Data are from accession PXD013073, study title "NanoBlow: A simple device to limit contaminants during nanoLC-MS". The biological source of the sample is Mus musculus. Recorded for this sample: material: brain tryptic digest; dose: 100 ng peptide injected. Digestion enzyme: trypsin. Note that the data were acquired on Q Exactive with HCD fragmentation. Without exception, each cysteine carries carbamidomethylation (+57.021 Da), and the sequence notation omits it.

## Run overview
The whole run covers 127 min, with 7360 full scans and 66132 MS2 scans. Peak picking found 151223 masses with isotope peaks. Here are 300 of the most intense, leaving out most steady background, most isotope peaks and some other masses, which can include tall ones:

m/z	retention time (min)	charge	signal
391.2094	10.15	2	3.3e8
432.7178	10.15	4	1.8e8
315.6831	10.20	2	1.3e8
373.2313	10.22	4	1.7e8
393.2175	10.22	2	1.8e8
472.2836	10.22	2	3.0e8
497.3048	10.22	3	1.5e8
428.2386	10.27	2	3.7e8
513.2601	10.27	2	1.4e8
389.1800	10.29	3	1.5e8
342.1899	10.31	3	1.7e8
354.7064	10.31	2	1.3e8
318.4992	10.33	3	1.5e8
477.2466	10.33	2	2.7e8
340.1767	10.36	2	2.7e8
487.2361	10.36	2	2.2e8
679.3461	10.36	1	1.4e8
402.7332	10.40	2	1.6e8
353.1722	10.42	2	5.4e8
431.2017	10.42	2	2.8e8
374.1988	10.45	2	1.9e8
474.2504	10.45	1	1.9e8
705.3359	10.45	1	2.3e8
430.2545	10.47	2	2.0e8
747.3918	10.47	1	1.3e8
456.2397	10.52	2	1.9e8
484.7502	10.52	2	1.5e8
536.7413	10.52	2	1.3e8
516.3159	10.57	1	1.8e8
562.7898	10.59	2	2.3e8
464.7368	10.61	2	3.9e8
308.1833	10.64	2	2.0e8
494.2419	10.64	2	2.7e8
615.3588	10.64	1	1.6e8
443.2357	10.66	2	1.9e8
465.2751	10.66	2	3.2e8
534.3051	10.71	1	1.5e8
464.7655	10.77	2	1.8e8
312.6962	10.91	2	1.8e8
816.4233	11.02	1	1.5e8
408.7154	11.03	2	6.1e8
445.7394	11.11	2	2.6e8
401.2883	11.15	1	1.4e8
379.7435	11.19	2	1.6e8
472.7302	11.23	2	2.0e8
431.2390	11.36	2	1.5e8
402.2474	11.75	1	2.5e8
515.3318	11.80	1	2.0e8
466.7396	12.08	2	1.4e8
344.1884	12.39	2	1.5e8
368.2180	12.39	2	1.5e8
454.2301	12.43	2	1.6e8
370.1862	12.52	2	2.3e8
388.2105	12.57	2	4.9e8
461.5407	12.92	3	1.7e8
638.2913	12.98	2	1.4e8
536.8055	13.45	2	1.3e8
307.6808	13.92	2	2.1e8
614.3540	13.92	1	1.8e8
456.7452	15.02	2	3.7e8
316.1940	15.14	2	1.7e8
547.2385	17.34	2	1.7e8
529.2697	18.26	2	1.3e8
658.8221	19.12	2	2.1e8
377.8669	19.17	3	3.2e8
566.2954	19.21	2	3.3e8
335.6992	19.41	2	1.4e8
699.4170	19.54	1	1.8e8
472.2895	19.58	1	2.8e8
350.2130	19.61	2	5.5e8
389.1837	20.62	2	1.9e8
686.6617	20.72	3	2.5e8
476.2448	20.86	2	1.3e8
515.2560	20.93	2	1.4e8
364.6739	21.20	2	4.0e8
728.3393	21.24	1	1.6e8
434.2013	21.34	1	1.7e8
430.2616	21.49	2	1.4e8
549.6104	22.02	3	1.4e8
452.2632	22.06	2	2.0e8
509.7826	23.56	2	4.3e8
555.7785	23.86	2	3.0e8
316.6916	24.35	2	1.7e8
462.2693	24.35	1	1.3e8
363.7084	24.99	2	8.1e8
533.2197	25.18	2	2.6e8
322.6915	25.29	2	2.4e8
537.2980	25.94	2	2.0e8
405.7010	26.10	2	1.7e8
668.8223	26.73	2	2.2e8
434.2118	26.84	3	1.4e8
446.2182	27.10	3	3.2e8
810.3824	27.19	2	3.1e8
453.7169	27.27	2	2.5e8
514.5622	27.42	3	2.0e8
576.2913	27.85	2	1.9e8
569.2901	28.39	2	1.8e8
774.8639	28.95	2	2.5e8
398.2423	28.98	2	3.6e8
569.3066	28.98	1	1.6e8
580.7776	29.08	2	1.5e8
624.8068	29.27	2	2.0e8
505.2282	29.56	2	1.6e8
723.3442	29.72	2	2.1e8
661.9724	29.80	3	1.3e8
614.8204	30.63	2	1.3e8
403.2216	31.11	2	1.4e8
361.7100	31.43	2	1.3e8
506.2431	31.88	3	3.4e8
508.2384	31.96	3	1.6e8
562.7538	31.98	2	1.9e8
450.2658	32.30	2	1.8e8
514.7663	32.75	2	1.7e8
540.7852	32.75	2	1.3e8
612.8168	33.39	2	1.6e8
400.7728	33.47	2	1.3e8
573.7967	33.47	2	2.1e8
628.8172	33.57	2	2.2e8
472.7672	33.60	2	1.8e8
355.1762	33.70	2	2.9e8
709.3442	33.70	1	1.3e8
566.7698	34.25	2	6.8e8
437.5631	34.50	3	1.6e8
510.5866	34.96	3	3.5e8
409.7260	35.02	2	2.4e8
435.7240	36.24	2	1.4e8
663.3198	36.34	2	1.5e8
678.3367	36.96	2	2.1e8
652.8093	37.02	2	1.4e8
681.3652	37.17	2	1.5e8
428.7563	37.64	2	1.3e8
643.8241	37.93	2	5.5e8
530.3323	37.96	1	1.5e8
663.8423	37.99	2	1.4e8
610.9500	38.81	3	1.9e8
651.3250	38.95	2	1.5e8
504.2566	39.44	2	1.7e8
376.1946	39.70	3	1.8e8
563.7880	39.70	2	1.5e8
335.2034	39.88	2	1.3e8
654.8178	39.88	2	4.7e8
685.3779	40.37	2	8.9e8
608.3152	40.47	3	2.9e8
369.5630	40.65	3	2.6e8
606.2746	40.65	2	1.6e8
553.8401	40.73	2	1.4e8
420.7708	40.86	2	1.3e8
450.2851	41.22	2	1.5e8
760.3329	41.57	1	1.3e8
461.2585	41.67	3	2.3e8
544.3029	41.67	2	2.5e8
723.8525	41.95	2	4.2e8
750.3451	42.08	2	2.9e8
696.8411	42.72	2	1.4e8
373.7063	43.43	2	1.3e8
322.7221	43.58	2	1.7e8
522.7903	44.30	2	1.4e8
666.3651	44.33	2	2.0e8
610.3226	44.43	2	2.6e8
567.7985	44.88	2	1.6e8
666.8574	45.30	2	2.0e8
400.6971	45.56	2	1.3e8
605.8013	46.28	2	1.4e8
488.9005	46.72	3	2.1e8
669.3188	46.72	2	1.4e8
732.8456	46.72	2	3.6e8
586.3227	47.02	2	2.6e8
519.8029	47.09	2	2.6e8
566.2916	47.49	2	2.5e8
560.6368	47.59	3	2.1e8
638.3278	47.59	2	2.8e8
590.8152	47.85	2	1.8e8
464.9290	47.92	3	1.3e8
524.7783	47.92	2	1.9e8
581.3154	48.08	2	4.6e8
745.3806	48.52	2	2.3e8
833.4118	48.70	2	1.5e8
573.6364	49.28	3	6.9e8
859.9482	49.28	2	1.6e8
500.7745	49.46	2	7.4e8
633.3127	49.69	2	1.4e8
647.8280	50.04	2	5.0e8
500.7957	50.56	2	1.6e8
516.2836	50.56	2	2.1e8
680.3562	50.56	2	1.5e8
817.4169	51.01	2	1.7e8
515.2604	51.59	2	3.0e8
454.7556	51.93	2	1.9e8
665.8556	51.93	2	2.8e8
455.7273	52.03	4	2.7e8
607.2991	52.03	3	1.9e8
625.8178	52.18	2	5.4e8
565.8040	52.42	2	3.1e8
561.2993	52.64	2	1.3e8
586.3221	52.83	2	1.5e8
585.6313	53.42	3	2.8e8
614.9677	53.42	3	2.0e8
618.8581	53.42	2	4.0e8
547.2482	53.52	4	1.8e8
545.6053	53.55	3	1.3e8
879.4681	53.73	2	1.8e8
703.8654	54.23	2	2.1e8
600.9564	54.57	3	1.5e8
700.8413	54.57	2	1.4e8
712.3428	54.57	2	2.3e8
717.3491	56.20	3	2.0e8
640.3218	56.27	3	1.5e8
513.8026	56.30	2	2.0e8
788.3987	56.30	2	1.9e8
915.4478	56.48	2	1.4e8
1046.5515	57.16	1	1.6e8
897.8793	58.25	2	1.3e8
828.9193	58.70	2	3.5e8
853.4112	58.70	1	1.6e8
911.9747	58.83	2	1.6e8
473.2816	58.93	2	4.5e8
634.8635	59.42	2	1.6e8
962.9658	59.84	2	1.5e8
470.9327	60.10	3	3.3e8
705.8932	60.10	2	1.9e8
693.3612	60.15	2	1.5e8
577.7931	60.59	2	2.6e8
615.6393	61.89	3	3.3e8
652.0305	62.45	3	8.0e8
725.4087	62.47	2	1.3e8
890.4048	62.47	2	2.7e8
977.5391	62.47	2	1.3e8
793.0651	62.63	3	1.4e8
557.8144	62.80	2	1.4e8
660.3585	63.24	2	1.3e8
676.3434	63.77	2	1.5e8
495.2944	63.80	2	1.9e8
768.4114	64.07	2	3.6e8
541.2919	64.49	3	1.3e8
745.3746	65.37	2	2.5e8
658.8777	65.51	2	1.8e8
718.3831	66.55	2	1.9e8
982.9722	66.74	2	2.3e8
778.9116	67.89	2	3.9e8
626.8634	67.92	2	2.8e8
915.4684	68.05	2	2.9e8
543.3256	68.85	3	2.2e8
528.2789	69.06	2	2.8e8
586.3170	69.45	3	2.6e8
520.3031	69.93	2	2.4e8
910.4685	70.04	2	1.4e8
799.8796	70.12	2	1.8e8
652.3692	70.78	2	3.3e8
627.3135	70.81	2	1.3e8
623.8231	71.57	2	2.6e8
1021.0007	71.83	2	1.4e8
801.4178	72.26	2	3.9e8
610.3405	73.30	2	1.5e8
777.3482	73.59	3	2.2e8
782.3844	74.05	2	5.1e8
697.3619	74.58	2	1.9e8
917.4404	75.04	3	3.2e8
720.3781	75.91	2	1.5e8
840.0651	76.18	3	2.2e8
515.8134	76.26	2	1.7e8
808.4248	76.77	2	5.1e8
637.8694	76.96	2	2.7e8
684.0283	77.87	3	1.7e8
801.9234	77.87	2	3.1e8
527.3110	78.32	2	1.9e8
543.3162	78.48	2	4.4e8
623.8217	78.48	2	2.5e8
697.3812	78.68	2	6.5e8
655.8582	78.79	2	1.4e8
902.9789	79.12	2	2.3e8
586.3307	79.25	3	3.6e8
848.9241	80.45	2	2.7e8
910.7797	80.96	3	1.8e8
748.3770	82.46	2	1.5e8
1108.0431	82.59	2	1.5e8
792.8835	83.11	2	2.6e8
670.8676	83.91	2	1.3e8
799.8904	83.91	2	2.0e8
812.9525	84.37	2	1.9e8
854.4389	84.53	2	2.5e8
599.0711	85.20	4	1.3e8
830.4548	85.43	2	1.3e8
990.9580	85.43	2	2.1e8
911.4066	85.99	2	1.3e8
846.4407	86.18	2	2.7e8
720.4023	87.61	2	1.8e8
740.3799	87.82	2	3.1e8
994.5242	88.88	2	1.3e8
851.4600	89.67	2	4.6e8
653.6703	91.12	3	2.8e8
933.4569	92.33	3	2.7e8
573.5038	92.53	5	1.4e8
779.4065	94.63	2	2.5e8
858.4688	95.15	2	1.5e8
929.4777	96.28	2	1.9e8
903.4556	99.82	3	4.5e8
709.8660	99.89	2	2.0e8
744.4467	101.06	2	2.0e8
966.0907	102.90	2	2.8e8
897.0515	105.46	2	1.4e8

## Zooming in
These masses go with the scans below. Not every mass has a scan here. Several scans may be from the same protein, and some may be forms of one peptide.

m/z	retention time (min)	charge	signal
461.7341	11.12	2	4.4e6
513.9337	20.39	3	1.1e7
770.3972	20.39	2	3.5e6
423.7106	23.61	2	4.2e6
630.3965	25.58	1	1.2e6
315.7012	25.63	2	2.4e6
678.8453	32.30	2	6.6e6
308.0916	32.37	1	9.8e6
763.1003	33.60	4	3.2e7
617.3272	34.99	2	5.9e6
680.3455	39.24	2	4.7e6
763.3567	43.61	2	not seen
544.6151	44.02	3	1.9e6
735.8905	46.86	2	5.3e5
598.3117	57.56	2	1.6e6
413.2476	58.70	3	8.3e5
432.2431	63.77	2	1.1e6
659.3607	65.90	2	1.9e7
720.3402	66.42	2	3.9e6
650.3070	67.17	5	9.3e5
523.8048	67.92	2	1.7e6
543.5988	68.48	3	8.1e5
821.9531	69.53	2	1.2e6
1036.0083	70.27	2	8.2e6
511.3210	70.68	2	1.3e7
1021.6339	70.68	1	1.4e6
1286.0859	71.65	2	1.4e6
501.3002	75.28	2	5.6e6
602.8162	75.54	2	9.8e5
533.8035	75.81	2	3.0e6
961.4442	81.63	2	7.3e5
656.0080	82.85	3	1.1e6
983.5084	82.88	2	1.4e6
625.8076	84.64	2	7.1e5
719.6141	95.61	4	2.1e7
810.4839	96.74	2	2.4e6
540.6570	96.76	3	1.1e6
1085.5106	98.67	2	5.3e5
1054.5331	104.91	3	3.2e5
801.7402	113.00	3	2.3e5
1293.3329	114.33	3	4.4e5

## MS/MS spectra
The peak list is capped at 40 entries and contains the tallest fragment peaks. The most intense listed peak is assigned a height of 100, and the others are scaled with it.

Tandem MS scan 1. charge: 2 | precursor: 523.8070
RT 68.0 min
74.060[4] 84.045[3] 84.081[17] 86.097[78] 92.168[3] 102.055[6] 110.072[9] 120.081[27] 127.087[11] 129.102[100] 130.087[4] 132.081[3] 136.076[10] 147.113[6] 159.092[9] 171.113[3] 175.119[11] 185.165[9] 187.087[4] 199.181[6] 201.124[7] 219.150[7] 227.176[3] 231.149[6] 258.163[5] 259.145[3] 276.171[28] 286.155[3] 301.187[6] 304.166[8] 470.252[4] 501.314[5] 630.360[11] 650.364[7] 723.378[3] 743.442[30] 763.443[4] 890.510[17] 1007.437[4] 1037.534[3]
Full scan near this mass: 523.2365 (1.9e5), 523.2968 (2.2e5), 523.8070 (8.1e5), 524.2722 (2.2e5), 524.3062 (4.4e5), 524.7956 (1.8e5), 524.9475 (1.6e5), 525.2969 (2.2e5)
Possible identities:
  FKKPELER (very likely, 95%)
Fragment annotation: immonium E-H2O (84.045), immonium K-NH3 (84.081), immonium L/I (86.097), immonium E (102.055), immonium F (120.081), y1 (175.119), b2-H2O (258.163), b2-NH3 (259.145), b2 (276.171), y2-H2O (286.155), y2 (304.166), b4 (501.314), b5 (630.360), b6 (743.442)

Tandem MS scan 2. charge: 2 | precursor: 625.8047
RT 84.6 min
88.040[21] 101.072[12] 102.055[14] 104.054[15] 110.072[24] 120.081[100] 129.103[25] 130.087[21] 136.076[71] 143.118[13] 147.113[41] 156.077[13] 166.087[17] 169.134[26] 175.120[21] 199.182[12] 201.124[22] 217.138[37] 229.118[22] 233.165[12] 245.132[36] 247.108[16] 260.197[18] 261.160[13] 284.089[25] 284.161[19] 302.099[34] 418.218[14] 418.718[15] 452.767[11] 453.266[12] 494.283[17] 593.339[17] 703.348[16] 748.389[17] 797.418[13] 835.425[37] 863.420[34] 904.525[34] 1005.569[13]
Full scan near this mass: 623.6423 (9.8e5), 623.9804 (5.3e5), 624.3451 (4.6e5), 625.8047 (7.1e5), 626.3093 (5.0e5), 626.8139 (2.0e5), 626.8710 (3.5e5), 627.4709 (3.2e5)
Possible identities:
  (pyro)-QYLDEDMLLK (very likely, 90%)
Fragment annotation: immonium D (88.040), immonium Q (101.072), immonium E (102.055), immonium M (104.054), y1-H2O (129.103), y1-NH3 (130.087), immonium Y (136.076), y1 (147.113), a2 (247.108), y2 (260.197), y6 (748.389), y7 (863.420)

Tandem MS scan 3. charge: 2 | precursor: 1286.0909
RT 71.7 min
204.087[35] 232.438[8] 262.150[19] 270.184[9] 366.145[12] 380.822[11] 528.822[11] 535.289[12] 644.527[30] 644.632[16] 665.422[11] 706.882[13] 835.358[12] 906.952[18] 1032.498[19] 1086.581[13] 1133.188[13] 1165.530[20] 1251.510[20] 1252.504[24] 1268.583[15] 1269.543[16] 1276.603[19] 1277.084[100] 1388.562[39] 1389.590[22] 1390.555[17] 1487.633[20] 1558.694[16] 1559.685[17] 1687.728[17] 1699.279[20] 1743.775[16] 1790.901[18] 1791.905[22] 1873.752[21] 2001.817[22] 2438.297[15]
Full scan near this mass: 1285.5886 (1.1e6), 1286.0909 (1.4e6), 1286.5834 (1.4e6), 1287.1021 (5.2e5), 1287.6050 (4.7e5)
Possible identities:
  QLNTIQN(deam)AEAVHFFCNYEESR (long shot, 35%)
  QLNTIQ(deam)NAEAVHFFCNYEESR (long shot, 15%)
  QLNTIQNAEAVHFFCNYEESR selected as M+1 (long shot, 15%)
  QLN(deam)TIQNAEAVHFFCNYEESR (long shot, 15%)
  none of these (long shot, 20%)
Fragment annotation under the best match: y2 (262.150), y13-H2O++ (835.358), y19++ (1165.530), y9 (1251.510), y9 13C (1252.504), parent-H2O++ (1277.084), y10 (1388.562), y11 (1487.633), y12 (1558.694), y12 13C (1559.685), y13 (1687.728), y15 (1873.752), y16 (2001.817)

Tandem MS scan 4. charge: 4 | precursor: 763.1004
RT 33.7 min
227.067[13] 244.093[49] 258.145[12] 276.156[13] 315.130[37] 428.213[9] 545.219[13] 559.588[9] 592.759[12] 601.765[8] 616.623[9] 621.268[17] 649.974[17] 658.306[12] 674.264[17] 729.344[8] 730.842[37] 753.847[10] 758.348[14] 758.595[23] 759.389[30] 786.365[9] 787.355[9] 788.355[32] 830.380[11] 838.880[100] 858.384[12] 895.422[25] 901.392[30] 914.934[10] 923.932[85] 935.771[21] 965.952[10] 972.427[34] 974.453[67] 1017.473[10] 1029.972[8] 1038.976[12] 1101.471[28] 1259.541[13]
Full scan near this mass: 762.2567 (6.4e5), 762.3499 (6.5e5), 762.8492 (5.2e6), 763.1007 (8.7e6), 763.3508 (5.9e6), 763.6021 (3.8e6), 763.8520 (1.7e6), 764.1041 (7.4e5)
Possible identities: no peptide assigned

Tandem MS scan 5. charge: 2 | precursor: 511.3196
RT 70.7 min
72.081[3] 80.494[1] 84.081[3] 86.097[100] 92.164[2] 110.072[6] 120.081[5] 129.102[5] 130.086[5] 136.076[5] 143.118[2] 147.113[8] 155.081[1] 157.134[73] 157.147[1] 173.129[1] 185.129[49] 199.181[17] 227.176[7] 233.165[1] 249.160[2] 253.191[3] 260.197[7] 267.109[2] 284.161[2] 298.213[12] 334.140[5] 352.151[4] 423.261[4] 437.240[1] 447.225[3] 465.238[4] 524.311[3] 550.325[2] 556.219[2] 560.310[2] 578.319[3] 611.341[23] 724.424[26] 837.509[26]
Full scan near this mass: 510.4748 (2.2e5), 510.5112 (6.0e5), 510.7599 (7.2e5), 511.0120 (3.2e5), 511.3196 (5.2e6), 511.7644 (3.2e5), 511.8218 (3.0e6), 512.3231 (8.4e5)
Possible identities:
  ALLLSTYIK (near certain, 99%)
Fragment annotation: immonium K-NH3 (84.081), immonium L/I (86.097), y1-H2O (129.102), y1-NH3 (130.086), immonium Y (136.076), y1 (147.113), a2 (157.134), b2 (185.129), int LL-CO (199.181), int LL (227.176), y2 (260.197), b3 (298.213), int STY-H2O (334.140), int STY (352.151), y3 (423.261), int LSTY (465.238), y4 (524.311), y5 (611.341), y6 (724.424), y7 (837.509)

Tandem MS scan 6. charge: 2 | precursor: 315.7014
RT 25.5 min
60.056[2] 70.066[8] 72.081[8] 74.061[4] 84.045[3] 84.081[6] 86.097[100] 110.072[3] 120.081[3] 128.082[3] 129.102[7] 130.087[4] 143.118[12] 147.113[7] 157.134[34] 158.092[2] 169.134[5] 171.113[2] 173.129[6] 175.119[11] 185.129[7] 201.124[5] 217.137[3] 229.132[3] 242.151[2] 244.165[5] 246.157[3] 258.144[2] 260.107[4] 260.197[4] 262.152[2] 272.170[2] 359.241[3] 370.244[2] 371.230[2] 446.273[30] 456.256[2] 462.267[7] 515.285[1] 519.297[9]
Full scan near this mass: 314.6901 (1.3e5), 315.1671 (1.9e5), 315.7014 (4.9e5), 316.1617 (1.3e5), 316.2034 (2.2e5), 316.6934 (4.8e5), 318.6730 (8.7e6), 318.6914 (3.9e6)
Possible identities:
  IAGKGGK (very likely, 85%)
  none of these (long shot, 15%)
Fragment annotation: immonium K-NH3 (84.081), immonium L/I (86.097), y1-H2O (129.102), y1-NH3 (130.087), y1 (147.113), a2 (157.134), b2 (185.129), b3 (242.151), b4 (370.244), y5 (446.273)

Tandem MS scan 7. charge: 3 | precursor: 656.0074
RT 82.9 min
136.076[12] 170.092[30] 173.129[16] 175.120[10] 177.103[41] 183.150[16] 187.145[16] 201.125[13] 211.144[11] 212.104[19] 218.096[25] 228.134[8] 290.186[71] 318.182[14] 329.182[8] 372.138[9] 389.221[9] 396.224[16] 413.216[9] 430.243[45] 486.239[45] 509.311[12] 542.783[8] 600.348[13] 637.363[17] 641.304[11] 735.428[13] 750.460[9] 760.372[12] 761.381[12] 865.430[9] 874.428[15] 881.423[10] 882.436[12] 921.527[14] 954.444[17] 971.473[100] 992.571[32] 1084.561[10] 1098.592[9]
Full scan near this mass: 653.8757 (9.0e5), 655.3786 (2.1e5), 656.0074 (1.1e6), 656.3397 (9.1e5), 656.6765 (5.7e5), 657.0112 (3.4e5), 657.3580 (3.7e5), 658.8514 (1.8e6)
Possible identities:
  NMPLANLQIPNCGLPSAR (very likely, 90%)
Fragment annotation: y1 (175.120), int PL-CO (183.150), int PL (211.144), int PN (212.104), a2 (218.096), int NL (228.134), int PNC (372.138), int PLAN (396.224), y4-NH3 (413.216), y4 (430.243), y9++ (486.239), int PLANL (509.311), y10++ (542.783), y6 (600.348), b6 (641.304), y7 (760.372), b8-NH3 (865.430), y8 (874.428), y9-NH3 (954.444), y9 (971.473), y10 (1084.561)

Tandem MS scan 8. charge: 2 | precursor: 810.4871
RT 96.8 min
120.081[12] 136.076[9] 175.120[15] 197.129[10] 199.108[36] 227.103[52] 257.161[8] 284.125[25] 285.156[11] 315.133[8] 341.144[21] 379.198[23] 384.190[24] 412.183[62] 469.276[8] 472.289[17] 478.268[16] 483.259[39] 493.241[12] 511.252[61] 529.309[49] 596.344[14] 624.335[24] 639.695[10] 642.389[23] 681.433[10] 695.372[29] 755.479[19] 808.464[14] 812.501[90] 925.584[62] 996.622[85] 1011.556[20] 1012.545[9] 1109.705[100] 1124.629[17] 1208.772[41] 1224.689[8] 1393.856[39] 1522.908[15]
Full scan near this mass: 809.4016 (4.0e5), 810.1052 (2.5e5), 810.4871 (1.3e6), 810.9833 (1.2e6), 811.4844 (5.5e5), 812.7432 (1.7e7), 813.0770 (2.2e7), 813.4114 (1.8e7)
Possible identities:
  PEGGAVLALGLLGPVTR (very likely, 90%)
Fragment annotation: y1 (175.120), int PV (197.129), a2 (199.108), b2 (227.103), b3 (284.125), int GGAV (285.156), int EGGA (315.133), b4 (341.144), a5 (384.190), b5 (412.183), y4 (472.289), a6 (483.259), b6-H2O (493.241), b6 (511.252), y5 (529.309), a7 (596.344), b7 (624.335), y6 (642.389), b8 (695.372), y7 (755.479), b9 (808.464), y8 (812.501), y9 (925.584), y10 (996.622), y11 (1109.705), y12 (1208.772), y15 (1393.856), y16 (1522.908)

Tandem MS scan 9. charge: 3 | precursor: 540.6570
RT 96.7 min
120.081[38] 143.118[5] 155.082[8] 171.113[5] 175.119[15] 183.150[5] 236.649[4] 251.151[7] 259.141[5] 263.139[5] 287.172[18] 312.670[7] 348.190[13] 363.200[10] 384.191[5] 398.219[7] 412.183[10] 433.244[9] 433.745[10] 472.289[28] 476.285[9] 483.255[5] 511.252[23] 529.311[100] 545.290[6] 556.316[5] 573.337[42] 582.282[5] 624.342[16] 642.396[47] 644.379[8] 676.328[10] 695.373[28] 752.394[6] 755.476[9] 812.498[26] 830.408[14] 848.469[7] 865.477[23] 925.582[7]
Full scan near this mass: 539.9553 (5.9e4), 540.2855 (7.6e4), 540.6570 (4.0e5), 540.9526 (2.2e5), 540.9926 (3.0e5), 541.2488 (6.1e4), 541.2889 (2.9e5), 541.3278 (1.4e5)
Same neutral mass as scan 8, in a different charge state and at about the same time. Shared peaks include scan 8's b8, y1, y4, y5, y6, y7, y8 and y9.
Possible identities:
  PEGGAVLALGLLGPVTR (very likely, 90%)
Fragment annotation: int AV-CO (143.118), int GP (155.082), int AV (171.113), y1 (175.119), y4++ (236.649), y2-NH3 (259.141), a5 (384.191), b5 (412.183), y4 (472.289), a6 (483.255), b6 (511.252), y5 (529.311), b7 (624.342), y6 (642.396), b8 (695.373), y7 (755.476), y8 (812.498), b10 (865.477), y9 (925.582)

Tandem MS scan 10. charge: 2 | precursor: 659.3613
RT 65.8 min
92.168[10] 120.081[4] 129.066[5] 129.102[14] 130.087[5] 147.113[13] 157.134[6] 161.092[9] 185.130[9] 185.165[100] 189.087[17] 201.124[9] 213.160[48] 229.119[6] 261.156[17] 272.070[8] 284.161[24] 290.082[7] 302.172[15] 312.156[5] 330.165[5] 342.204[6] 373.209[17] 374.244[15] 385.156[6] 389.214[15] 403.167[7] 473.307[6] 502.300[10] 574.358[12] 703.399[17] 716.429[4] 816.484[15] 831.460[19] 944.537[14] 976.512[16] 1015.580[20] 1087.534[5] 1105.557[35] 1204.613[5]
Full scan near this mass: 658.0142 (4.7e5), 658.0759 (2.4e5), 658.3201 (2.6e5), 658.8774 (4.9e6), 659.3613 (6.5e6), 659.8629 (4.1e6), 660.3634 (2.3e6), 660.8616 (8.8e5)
Possible identities:
  LVECLETVLNK (near certain, 99%)
Fragment annotation: y1-H2O (129.102), y1-NH3 (130.087), y1 (147.113), a2 (185.165), int TV (201.124), b2 (213.160), int VE (229.119), y2 (261.156), int EC-H2O (272.070), int EC (290.082), int ETV-H2O (312.156), int ETV (330.165), b3 (342.204), y3 (374.244), int ECL-H2O (385.156), int ECL (403.167), y4 (473.307), y5 (574.358), y6 (703.399), y7 (816.484), y8 (976.512), y9 (1105.557)

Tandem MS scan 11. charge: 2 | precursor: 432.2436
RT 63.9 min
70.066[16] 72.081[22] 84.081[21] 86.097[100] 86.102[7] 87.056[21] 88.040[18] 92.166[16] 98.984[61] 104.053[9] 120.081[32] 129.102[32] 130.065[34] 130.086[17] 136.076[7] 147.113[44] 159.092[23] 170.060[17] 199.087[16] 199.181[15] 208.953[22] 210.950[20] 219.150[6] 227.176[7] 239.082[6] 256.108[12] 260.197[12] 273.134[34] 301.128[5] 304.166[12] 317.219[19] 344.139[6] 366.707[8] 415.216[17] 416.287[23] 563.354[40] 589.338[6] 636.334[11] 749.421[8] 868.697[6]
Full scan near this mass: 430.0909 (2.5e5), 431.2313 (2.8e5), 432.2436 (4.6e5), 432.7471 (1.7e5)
Possible identities:
  NWFVGLK (near certain, 99%)
Fragment annotation: immonium V (72.081), immonium K-NH3 (84.081), immonium L/I (86.097), a1 (87.056), immonium F (120.081), y1-H2O (129.102), y1-NH3 (130.086), y1 (147.113), immonium W (159.092), y2 (260.197), a2 (273.134), b2 (301.128), int FVG (304.166), y3 (317.219), y6-NH3++ (366.707), y4 (416.287), y5 (563.354)

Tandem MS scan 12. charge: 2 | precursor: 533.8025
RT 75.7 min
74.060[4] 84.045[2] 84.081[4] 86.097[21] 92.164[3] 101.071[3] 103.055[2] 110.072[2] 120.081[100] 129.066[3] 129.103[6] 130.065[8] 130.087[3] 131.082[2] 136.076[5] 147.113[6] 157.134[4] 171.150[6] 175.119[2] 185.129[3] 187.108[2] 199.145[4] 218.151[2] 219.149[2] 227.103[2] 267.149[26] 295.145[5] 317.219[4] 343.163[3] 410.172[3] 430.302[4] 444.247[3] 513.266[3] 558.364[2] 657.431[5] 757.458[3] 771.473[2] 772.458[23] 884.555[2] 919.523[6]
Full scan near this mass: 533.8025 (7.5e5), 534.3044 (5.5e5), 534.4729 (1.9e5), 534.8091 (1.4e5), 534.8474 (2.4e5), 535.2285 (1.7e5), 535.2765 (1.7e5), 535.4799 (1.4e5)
Possible identities:
  FFDVQLGIK (near certain, 99%)
Fragment annotation: immonium Q-NH3 (84.045), immonium K-NH3 (84.081), immonium L/I (86.097), immonium Q (101.071), immonium F (120.081), y1-H2O (129.103), y1-NH3 (130.087), y1 (147.113), a2 (267.149), b2 (295.145), y3 (317.219), int DVQ (343.163), b3 (410.172), y4 (430.302), y5 (558.364), y6 (657.431), y7 (772.458), y8 (919.523)

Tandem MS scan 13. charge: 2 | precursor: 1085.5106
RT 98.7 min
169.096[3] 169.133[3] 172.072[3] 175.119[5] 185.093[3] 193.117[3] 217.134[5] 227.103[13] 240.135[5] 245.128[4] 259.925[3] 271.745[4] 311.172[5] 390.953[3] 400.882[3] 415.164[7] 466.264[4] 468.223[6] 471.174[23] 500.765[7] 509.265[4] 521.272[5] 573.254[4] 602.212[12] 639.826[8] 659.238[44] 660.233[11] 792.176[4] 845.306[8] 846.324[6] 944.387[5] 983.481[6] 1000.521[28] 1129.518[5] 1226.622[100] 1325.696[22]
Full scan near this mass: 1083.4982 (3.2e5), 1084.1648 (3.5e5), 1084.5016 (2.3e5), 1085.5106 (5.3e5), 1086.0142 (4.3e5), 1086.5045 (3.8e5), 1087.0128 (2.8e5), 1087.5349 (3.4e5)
Possible identities:
  (ac)-SDPEMGWVPEPPAMTLGASR (very likely, 90%)
Fragment annotation: int PA (169.096), y1 (175.119), int PE (227.103), y2-NH3 (245.128), int PEMG (415.164), b4 (471.174), y10++ (500.765), b5 (602.212), b6 (659.238), b7 (845.306), b8 (944.387), y10-NH3 (983.481), y10 (1000.521), y12 (1226.622), y13 (1325.696)

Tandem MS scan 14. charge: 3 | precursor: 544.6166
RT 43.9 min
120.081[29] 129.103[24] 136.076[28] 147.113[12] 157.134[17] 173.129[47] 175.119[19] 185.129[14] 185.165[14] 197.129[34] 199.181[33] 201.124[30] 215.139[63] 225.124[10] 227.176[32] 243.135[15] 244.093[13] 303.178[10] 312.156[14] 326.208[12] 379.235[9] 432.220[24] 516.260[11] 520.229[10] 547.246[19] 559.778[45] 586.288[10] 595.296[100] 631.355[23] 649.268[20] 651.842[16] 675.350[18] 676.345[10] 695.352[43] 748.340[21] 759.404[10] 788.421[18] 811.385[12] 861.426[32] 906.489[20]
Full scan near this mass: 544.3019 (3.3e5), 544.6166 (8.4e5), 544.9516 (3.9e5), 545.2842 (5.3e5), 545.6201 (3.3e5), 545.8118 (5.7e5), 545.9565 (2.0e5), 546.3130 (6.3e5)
Possible identities:
  ELSLASNELKDEGAR (near certain, 99%)
Fragment annotation: int LA-CO (157.134), int LS-CO (173.129), y1 (175.119), int LA (185.129), int LS (201.124), a2 (215.139), b2-H2O (225.124), b2 (243.135), int NE (244.093), y3 (303.178), b3-H2O (312.156), y4 (432.220), y9++ (516.260), y5 (547.246), y10++ (559.778), y11-H2O++ (586.288), y11++ (595.296), y12++ (651.842), y6 (675.350), y13++ (695.352), y7 (788.421)

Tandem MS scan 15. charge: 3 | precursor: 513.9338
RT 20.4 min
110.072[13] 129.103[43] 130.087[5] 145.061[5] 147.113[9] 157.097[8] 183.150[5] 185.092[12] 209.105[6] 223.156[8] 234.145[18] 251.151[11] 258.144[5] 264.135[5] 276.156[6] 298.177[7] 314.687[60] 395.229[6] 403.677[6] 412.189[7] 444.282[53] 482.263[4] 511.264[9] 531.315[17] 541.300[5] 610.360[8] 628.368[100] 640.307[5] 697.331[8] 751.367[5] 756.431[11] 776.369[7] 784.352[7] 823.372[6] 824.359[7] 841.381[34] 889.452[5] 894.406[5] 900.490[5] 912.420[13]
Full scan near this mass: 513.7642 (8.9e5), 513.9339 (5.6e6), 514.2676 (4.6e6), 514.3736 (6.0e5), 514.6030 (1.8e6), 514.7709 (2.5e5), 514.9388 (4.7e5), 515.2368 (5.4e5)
Possible identities:
  KPGNNEGSGAPSPLSK (near certain, 99%)
Fragment annotation: y1-H2O (129.103), y1-NH3 (130.087), int GS (145.061), y1 (147.113), int PS-CO (157.097), int PS (185.092), y2 (234.145), int SPL (298.177), y6++ (314.687), int PSPL (395.229), b9-H2O++ (412.189), y4 (444.282), int PSPLS (482.263), b5 (511.264), y5 (531.315), y6-H2O (610.360), y6 (628.368), b6 (640.307), b7 (697.331), y8 (756.431), b9-H2O (823.372), b9-NH3 (824.359), b9 (841.381), b10-H2O (894.406), b10 (912.420)

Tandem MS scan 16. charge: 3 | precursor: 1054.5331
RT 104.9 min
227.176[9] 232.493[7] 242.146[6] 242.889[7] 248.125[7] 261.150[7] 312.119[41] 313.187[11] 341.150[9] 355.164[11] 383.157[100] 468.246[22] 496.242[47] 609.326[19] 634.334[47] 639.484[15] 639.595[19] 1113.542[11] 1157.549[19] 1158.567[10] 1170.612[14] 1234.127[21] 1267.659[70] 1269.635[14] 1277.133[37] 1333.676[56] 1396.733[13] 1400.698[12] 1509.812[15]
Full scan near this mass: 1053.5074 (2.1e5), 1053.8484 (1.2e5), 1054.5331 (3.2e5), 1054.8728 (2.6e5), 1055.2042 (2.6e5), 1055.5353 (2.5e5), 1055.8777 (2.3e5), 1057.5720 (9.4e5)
Possible identities:
  (pyro)-QAEAILSNQEYTLAHLEPPDSLAAAEAGIR (very likely, 90%)
Fragment annotation: int IL (227.176), b3 (312.119), a4 (355.164), b4 (383.157), a5 (468.246), b5 (496.242), b6 (609.326), y13++ (634.334), y12 (1170.612), y13 (1267.659), y24++ (1277.133), y25++ (1333.676)

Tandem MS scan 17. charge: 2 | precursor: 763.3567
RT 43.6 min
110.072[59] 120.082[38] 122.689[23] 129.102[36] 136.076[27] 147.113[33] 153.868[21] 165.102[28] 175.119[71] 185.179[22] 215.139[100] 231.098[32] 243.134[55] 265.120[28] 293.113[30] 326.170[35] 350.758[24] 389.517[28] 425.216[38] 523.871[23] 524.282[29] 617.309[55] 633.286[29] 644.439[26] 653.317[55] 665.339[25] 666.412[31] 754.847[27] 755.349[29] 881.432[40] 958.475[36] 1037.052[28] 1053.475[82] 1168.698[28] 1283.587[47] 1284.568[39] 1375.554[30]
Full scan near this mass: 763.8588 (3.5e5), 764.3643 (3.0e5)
Possible identities:
  EITEGDEVEVYSR (near certain, 99%)
Fragment annotation: immonium Y (136.076), y1 (175.119), a2 (215.139), int TE (231.098), b2 (243.134), b3-H2O (326.170), y3 (425.216), y4 (524.282), y11-H2O++ (633.286), y5 (653.317), parent-NH3++ (754.847), parent-NH3++ 13C (755.349), y7 (881.432), y9 (1053.475), y11 (1283.587)

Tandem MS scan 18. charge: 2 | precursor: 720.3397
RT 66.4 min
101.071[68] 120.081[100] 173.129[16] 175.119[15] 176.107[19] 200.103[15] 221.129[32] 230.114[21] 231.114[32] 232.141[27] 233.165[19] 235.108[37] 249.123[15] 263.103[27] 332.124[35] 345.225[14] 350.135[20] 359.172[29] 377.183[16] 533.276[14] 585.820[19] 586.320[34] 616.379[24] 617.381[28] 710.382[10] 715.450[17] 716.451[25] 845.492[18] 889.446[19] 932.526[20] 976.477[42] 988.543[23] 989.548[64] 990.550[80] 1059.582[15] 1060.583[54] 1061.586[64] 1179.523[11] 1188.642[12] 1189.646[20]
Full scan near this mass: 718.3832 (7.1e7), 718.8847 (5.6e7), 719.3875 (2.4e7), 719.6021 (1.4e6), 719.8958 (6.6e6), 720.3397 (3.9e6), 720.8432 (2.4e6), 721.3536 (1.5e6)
Possible identities:
  FLEEFENNLER (toss-up, 60%)
  none of these (toss-up, 40%)
Fragment annotation: immonium F (120.081), y1 (175.119), a2 (233.165), y9 (1179.523)

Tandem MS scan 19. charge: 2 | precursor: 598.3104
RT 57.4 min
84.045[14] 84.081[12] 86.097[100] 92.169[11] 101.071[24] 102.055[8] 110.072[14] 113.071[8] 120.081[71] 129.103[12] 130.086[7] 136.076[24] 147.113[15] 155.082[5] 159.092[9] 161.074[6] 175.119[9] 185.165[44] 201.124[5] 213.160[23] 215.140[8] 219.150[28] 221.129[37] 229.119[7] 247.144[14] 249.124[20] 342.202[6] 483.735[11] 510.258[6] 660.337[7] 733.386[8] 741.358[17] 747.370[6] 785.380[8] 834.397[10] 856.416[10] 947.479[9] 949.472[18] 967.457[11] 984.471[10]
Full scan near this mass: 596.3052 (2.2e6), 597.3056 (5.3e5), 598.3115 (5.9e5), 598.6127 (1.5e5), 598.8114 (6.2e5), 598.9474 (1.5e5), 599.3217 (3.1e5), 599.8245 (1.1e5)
Possible identities:
  TFLSSPMEVGK (near certain, 99%)
Fragment annotation: immonium E-H2O (84.045), immonium K-NH3 (84.081), immonium L/I (86.097), immonium E (102.055), immonium F (120.081), y1-H2O (129.103), y1-NH3 (130.086), y1 (147.113), int LS (201.124), a2 (221.129), int EV (229.119), b2 (249.124), y6 (660.337), y7 (747.370), y8 (834.397), y9 (947.479)
Probable second peptide in the scan: LVQAFQFTDK (2+, m/z 598.82): b2 (213.160), y4 (510.258), y6 (785.380), y7 (856.416), y8 (984.471)

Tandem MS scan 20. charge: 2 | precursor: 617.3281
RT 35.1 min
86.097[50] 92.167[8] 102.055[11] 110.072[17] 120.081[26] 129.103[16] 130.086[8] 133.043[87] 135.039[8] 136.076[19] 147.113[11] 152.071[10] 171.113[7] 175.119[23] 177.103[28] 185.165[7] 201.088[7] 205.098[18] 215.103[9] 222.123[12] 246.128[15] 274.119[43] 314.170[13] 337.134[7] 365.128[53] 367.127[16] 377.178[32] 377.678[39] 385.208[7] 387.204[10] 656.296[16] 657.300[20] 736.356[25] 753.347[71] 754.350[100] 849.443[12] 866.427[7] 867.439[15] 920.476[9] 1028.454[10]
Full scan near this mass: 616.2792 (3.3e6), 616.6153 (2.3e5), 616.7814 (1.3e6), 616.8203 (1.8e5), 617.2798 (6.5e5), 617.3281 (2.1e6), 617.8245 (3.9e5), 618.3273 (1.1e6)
Possible identities:
  VDVAISTSAQSR (very likely, 90%)
Fragment annotation: immonium L/I (86.097), y1 (175.119), b2 (215.103), b3 (314.170), b4 (385.208), y7 (736.356), y8 (849.443), y9 (920.476)
Probable second peptide in the scan: GFCLPPHCSR (2+, m/z 615.78): b2 (205.098), b3 (365.128), y5 (656.296), y6 (753.347), y7 (866.427)

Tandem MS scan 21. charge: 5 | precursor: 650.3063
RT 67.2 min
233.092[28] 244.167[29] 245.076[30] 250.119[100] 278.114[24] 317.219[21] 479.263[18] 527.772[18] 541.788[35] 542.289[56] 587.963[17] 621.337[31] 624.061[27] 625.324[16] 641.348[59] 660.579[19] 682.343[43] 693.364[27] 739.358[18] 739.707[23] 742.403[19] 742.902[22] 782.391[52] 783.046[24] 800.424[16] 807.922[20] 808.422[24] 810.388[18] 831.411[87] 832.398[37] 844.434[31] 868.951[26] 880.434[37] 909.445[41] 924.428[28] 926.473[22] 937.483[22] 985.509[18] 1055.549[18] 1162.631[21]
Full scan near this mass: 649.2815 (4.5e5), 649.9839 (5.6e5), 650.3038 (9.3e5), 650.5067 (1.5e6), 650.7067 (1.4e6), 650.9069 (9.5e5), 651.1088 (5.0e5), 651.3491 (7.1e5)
Possible identities:
  NYDESFFEDQVHHRPPASEYTMHLGLK (very likely, 90%)
Fragment annotation: a2 (250.119), b2 (278.114), y3 (317.219), y11++ (625.324), y20+++ (782.391), y14++ (800.424), y21+++ (831.411), y15++ (868.951), y22+++ (880.434), y23+++ (909.445), y16++ (937.483)

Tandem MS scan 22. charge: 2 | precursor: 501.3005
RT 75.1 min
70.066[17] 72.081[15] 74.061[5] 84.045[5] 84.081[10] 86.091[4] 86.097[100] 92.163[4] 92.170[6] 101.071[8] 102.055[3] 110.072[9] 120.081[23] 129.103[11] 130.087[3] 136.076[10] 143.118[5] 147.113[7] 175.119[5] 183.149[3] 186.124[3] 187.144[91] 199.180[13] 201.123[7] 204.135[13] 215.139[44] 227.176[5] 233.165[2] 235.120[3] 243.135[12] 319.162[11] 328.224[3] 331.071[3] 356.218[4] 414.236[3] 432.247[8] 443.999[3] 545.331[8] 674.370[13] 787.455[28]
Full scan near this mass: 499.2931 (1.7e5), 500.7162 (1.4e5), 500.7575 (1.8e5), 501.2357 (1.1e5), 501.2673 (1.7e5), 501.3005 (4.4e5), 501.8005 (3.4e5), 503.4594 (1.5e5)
Possible identities:
  TLLEILDGK (near certain, 99%)
Fragment annotation: a1 (74.061), immonium E-H2O (84.045), immonium K-NH3 (84.081), immonium L/I (86.097), immonium E (102.055), y1-H2O (129.103), y1-NH3 (130.087), y1 (147.113), y2-H2O (186.124), a2 (187.144), int LL-CO (199.180), y2 (204.135), b2 (215.139), int LL (227.176), int LE (243.135), y3 (319.162), b3 (328.224), int LLE (356.218), y4-H2O (414.236), y4 (432.247), y5 (545.331), y6 (674.370), y7 (787.455)

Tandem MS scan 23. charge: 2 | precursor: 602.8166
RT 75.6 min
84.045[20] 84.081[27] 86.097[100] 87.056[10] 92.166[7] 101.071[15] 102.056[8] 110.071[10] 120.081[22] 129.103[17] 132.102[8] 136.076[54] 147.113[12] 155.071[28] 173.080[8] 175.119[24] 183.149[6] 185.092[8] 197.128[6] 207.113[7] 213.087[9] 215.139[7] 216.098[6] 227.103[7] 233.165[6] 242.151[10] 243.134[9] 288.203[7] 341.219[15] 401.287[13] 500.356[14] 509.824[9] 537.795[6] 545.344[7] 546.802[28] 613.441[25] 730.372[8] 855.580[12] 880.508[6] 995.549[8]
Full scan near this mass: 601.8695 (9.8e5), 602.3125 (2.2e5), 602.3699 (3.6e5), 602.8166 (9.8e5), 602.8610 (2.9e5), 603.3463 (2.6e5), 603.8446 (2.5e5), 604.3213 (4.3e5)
Possible identities:
  YPELLNTNQL (toss-up, 60%)
  none of these (toss-up, 40%)
Fragment annotation: immonium E-H2O (84.045), immonium L/I (86.097), immonium N (87.056), immonium Q (101.071), immonium E (102.056), y1 (132.102), immonium Y (136.076), y2-H2O (242.151), y2-NH3 (243.134), int LLN (341.219), b6 (730.372)

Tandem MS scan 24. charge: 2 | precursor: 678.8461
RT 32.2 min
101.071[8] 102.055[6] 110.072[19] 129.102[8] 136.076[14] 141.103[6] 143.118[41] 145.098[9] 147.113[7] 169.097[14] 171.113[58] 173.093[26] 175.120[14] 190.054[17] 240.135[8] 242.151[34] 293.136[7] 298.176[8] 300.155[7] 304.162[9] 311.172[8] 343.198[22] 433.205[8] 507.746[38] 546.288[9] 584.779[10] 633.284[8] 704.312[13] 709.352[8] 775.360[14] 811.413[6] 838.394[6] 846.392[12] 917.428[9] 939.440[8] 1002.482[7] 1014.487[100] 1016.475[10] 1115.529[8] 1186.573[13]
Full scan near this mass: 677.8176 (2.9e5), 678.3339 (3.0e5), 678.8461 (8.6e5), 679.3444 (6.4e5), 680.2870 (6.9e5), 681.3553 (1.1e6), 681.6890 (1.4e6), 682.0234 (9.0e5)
Possible identities:
  AVATPAAAAAEEER (near certain, 99%)
Fragment annotation: immonium E (102.055), int PA-CO (141.103), a2 (143.118), int AT-CO (145.098), int PA (169.097), b2 (171.113), int AT (173.093), y1 (175.120), int PAA (240.135), b3 (242.151), y2 (304.162), int PAAA (311.172), b4 (343.198), y3 (433.205), y10++ (507.746), y12-H2O++ (584.779), y5 (633.284), y6 (704.312), y7 (775.360), y8 (846.392), y9 (917.428), y10 (1014.487), y11 (1115.529), y12 (1186.573)

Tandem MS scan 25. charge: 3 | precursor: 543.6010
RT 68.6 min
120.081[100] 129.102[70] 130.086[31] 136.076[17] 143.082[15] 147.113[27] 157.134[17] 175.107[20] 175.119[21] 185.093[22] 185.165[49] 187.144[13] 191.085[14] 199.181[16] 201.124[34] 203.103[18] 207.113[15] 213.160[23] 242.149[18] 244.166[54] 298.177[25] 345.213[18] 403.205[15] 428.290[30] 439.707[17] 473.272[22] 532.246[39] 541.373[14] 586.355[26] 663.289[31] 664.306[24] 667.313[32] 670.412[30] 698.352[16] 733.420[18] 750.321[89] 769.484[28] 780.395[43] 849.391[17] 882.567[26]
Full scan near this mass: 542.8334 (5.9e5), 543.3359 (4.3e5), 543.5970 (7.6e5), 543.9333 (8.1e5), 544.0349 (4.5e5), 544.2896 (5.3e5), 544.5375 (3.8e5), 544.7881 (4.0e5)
Possible identities:
  KFEDFLVSMENNR (near certain, 99%)
Fragment annotation: immonium F (120.081), y1 (175.119), y3 (403.205), y4 (532.246), y5 (663.289), b5 (667.313), y6 (750.321), b6 (780.395), y7 (849.391)

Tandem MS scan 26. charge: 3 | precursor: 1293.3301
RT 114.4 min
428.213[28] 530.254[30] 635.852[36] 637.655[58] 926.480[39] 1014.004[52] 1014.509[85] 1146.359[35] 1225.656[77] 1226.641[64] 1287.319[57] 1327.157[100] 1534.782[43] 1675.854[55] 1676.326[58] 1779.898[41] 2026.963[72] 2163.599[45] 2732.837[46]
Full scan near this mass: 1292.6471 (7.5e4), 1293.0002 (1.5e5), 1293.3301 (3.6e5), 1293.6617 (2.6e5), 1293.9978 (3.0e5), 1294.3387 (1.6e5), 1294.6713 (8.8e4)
Possible identities:
  VAEQVGIDKGDIPDLTQAPSSLMETLEQHLN(deam)TLEGK (long shot, 20%)
  VAEQVGIDKGDIPDLTQ(deam)APSSLMETLEQHLNTLEGK (long shot, 15%)
  VAEQVGIDKGDIPDLTQAPSSLMETLEQ(deam)HLNTLEGK (long shot, 10%)
  VAEQVGIDKGDIPDLTQAPSSLMETLEQHLNTLEGK selected as M+1 (long shot, 5%)
  none of these (toss-up, 50%)
Fragment annotation under the best match: b4 (428.213), y18++ (1014.509), b12 (1225.656), parent-H2O+++ (1287.319), y24++ (1327.157), y31++ (1676.326), b17 (1779.898)

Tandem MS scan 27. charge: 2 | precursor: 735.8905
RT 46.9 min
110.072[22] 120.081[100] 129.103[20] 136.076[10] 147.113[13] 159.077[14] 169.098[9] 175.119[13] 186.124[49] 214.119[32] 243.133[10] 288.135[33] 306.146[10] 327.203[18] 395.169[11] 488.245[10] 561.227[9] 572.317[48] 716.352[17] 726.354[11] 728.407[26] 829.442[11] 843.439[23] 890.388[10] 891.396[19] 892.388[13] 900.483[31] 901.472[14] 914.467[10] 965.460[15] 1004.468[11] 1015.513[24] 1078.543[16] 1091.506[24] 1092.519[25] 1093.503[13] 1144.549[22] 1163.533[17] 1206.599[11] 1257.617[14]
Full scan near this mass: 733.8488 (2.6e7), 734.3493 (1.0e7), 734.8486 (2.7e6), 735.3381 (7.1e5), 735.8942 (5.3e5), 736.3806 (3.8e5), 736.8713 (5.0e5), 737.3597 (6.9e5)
Possible identities:
  NVLETADGVPVNSR (near certain, 99%)
Fragment annotation: y1 (175.119), a2 (186.124), b2 (214.119), b3 (327.203), y5 (572.317), y7 (728.407), y8 (843.439), y9 (914.467), y10 (1015.513), b11-NH3 (1078.543), y11 (1144.549)

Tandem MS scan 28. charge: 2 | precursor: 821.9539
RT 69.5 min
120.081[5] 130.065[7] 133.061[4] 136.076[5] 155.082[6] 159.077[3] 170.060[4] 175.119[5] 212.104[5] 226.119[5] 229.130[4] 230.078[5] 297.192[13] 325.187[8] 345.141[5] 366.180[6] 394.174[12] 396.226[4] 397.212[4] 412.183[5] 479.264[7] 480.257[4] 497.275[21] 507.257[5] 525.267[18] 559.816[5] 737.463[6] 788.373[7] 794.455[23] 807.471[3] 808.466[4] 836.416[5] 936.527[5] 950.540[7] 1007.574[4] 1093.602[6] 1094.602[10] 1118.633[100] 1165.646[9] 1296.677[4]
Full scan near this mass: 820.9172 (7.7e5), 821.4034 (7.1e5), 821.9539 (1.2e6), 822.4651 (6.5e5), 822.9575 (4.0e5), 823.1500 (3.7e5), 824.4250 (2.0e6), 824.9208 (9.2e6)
Possible identities:
  EAGPGIPAGVPSLPQPR (very likely, 90%)
Fragment annotation: int GP (155.082), y1 (175.119), int GPG (212.104), int PQ (226.119), int GPGI (325.187), b5-H2O (394.174), b5 (412.183), y4-NH3 (480.257), a6 (497.275), b6-H2O (507.257), b6 (525.267), y11++ (559.816), y7 (794.455), y9 (950.540), y11 (1118.633)

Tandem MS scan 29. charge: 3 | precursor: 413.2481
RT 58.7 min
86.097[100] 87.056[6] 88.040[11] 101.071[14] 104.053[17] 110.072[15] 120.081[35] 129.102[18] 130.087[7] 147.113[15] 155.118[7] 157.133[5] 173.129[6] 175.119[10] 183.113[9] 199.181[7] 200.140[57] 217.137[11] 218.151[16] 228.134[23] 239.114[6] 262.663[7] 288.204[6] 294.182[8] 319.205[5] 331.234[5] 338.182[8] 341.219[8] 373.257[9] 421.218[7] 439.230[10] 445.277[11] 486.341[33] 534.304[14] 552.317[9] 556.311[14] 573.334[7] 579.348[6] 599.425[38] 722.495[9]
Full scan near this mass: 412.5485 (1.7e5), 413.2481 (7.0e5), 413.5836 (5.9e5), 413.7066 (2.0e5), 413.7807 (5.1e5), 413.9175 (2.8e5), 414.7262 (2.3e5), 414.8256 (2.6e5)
Possible identities:
  SIHTLLQNLAK (near certain, 99%)
Fragment annotation: immonium L/I (86.097), immonium N (87.056), immonium Q (101.071), immonium H (110.072), y1-H2O (129.102), y1-NH3 (130.087), y1 (147.113), a2 (173.129), b2-H2O (183.113), y2-H2O (200.140), y2 (218.151), int HT (239.114), y3 (331.234), b3 (338.182), b4-H2O (421.218), b4 (439.230), y4 (445.277), b5-H2O (534.304), b5 (552.317), y5-NH3 (556.311), y5 (573.334)
Probable second peptide in the scan: NLILVVR (2+, m/z 413.78): y1 (175.119), b2 (228.134), b3 (341.219), y3 (373.257), y4 (486.341), y5 (599.425)

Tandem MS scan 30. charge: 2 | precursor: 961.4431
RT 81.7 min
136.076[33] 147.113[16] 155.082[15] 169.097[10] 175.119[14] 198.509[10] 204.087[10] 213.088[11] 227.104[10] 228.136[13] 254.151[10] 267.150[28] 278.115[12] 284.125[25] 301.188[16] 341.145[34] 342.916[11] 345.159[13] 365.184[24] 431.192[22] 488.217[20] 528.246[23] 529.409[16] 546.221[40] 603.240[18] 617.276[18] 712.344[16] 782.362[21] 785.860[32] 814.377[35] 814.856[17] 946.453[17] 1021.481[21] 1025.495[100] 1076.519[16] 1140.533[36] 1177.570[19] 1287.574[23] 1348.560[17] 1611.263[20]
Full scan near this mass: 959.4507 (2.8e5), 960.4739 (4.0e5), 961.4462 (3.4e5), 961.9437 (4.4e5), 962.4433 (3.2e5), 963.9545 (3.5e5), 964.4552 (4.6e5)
Possible identities:
  FFGPGEFDPSVDVYAM(ox)K (near certain, 99%)
Fragment annotation: immonium Y (136.076), y1 (147.113), int GP (155.082), int DP (213.088), a2 (267.150), int PGE (284.125), y3-CH4SO (301.188), int GPGE (341.145), y3 (365.184), int PGEF (431.192), y4 (528.246), int PGEFD (546.221), b6-H2O (617.276), b7 (782.362), y14++ (785.860), y15++ (814.377), y9 (1025.495), y10 (1140.533), y11 (1287.574)

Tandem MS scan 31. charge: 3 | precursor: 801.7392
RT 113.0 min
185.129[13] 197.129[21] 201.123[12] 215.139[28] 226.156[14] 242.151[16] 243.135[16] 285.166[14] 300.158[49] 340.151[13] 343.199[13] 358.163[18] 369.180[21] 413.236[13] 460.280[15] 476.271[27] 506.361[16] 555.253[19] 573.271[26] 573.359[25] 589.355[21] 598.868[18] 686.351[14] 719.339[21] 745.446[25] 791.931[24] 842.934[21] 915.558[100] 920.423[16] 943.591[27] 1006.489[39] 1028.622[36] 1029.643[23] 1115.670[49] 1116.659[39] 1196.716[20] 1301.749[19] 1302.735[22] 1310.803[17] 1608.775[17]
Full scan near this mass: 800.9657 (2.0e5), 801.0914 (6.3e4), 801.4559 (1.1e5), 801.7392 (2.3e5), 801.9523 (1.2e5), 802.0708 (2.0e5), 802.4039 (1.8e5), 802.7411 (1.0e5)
Possible identities:
  ELDLSNNCM(ox)GGPGVLQLLESLK (very likely, 90%)
Fragment annotation: a2 (215.139), b2 (243.135), b3-H2O (340.151), b3 (358.163), y4 (476.271), y5 (589.355), y11++ (598.868), y8 (943.591), y11 (1196.716)
Probable second peptide in the scan: ADIWSLGITAIELAK (2+, m/z 800.96): b3 (300.158), y4 (460.280), b5 (573.271), y5 (573.359), b6 (686.351), y7 (745.446), y9 (915.558), y11 (1115.670), y12 (1301.749)

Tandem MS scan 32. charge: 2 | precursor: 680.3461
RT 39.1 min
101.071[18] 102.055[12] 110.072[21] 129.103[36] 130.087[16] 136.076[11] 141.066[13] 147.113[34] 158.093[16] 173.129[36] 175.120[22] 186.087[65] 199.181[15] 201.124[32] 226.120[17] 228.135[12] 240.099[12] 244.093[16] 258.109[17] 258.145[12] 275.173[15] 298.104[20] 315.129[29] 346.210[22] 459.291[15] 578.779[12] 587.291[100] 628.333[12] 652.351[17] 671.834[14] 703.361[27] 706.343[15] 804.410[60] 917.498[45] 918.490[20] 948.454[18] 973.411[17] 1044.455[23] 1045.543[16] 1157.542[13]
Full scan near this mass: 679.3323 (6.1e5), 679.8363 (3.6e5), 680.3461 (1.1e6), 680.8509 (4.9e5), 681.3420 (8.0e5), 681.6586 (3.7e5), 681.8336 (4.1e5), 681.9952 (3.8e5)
Possible identities:
  ANEQLTDELAQK (near certain, 99%)
Fragment annotation: immonium Q (101.071), immonium E (102.055), y1-H2O (129.103), y1-NH3 (130.087), y1 (147.113), a2 (158.093), b2 (186.087), int EQ-H2O (240.099), int NE (244.093), int EQ (258.109), y2-NH3 (258.145), y2 (275.173), b3-NH3 (298.104), b3 (315.129), y3 (346.210), y4 (459.291), parent-NH3++ (671.834), y6 (703.361), y7 (804.410), y8 (917.498), y9 (1045.543)

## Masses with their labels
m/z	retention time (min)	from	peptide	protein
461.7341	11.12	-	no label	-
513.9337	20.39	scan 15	KPGNNEGSGAPSPLSK	Snap91
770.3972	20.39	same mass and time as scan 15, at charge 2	KPGNNEGSGAPSPLSK	Snap91
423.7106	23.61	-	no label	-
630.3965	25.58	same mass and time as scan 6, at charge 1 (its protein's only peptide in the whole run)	IAGKGGK	Pno1 (rests on one peptide)
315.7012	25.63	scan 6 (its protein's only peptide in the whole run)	IAGKGGK	Pno1 (rests on one peptide)
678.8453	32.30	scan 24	AVATPAAAAAEEER	Slc7a5
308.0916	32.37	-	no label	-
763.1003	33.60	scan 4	no label	-
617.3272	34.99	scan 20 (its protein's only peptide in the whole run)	VDVAISTSAQSR	Commd5 (rests on one peptide)
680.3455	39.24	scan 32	ANEQLTDELAQK	Kif5c
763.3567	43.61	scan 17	EITEGDEVEVYSR	Fxr2
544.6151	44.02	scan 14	ELSLASNELKDEGAR	Rnh1
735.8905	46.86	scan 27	NVLETADGVPVNSR	a variant or close relative of Dip2c
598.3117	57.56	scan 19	TFLSSPMEVGK	Rapgef2
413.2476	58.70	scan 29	SIHTLLQNLAK	Ntrk2
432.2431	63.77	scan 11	NWFVGLK	Fgf1
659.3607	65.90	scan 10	LVECLETVLNK	Ap2a1
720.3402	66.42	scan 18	FLEEFENNLER (uncertain)	Rapgef2, if the peptide is right
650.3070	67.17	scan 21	NYDESFFEDQVHHRPPASEYTMHLGLK	Ctnnd2
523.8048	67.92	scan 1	FKKPELER	Slc7a5
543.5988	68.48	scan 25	KFEDFLVSMENNR	Sptb
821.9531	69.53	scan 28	EAGPGIPAGVPSLPQPR	Sptbn4
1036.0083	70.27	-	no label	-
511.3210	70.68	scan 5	ALLLSTYIK	Ap2a1 (or a close relative)
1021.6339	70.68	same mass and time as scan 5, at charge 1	ALLLSTYIK	Ap2a1 (or a close relative)
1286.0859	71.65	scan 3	QLNTIQN(deam)AEAVHFFCNYEESR (only a guess)	Abat, if the peptide is right
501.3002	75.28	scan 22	TLLEILDGK	Homer1
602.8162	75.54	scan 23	YPELLNTNQL (uncertain)	Scg2, if the peptide is right
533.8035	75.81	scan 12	FFDVQLGIK	Epdr1
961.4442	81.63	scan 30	FFGPGEFDPSVDVYAM(ox)K	Pip4k2b
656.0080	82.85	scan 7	NMPLANLQIPNCGLPSAR	Ntrk2
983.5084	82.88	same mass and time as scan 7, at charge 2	NMPLANLQIPNCGLPSAR	Ntrk2
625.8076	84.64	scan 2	(pyro)-QYLDEDMLLK	Scg2
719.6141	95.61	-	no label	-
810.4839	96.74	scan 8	PEGGAVLALGLLGPVTR	Icam5
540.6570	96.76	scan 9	PEGGAVLALGLLGPVTR	Icam5
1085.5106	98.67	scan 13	(ac)-SDPEMGWVPEPPAMTLGASR	Cpne6
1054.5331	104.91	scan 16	(pyro)-QAEAILSNQEYTLAHLEPPDSLAAAEAGIR	Sptb
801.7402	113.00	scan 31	ELDLSNNCM(ox)GGPGVLQLLESLK	Rnh1
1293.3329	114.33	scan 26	VAEQVGIDKGDIPDLTQAPSSLMETLEQHLN(deam)TLEGK (only a guess)	Snap91, if the peptide is right

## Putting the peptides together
- Scans 1 and 24: 2 peptides of Large neutral amino acids transporter small subunit 1 (Slc7a5, Q9Z127). These scans cover residues 10-23 and 425-432 of its 512 residues.
- Scans 5 and 10: 2 peptides of AP-2 complex subunit alpha-1 (Ap2a1, P17426). These scans cover residues 280-290 and 539-547 of its 977 residues. 1 of the peptides could also come from a close relative.
- Scans 7 and 29: 2 peptides of BDNF/NT-3 growth factors receptor (Ntrk2, P15209). These scans cover residues 183-200 and 801-811 of its 821 residues.
- Scans 14 and 31: 2 peptides of Ribonuclease inhibitor (Rnh1, Q91VI7). These scans cover residues 283-297 and 397-418 of its 456 residues.
- Scans 16 and 25: 2 peptides of Spectrin beta chain, erythrocytic (Sptb, P15508). These scans cover residues 1171-1213 of its 2128 residues.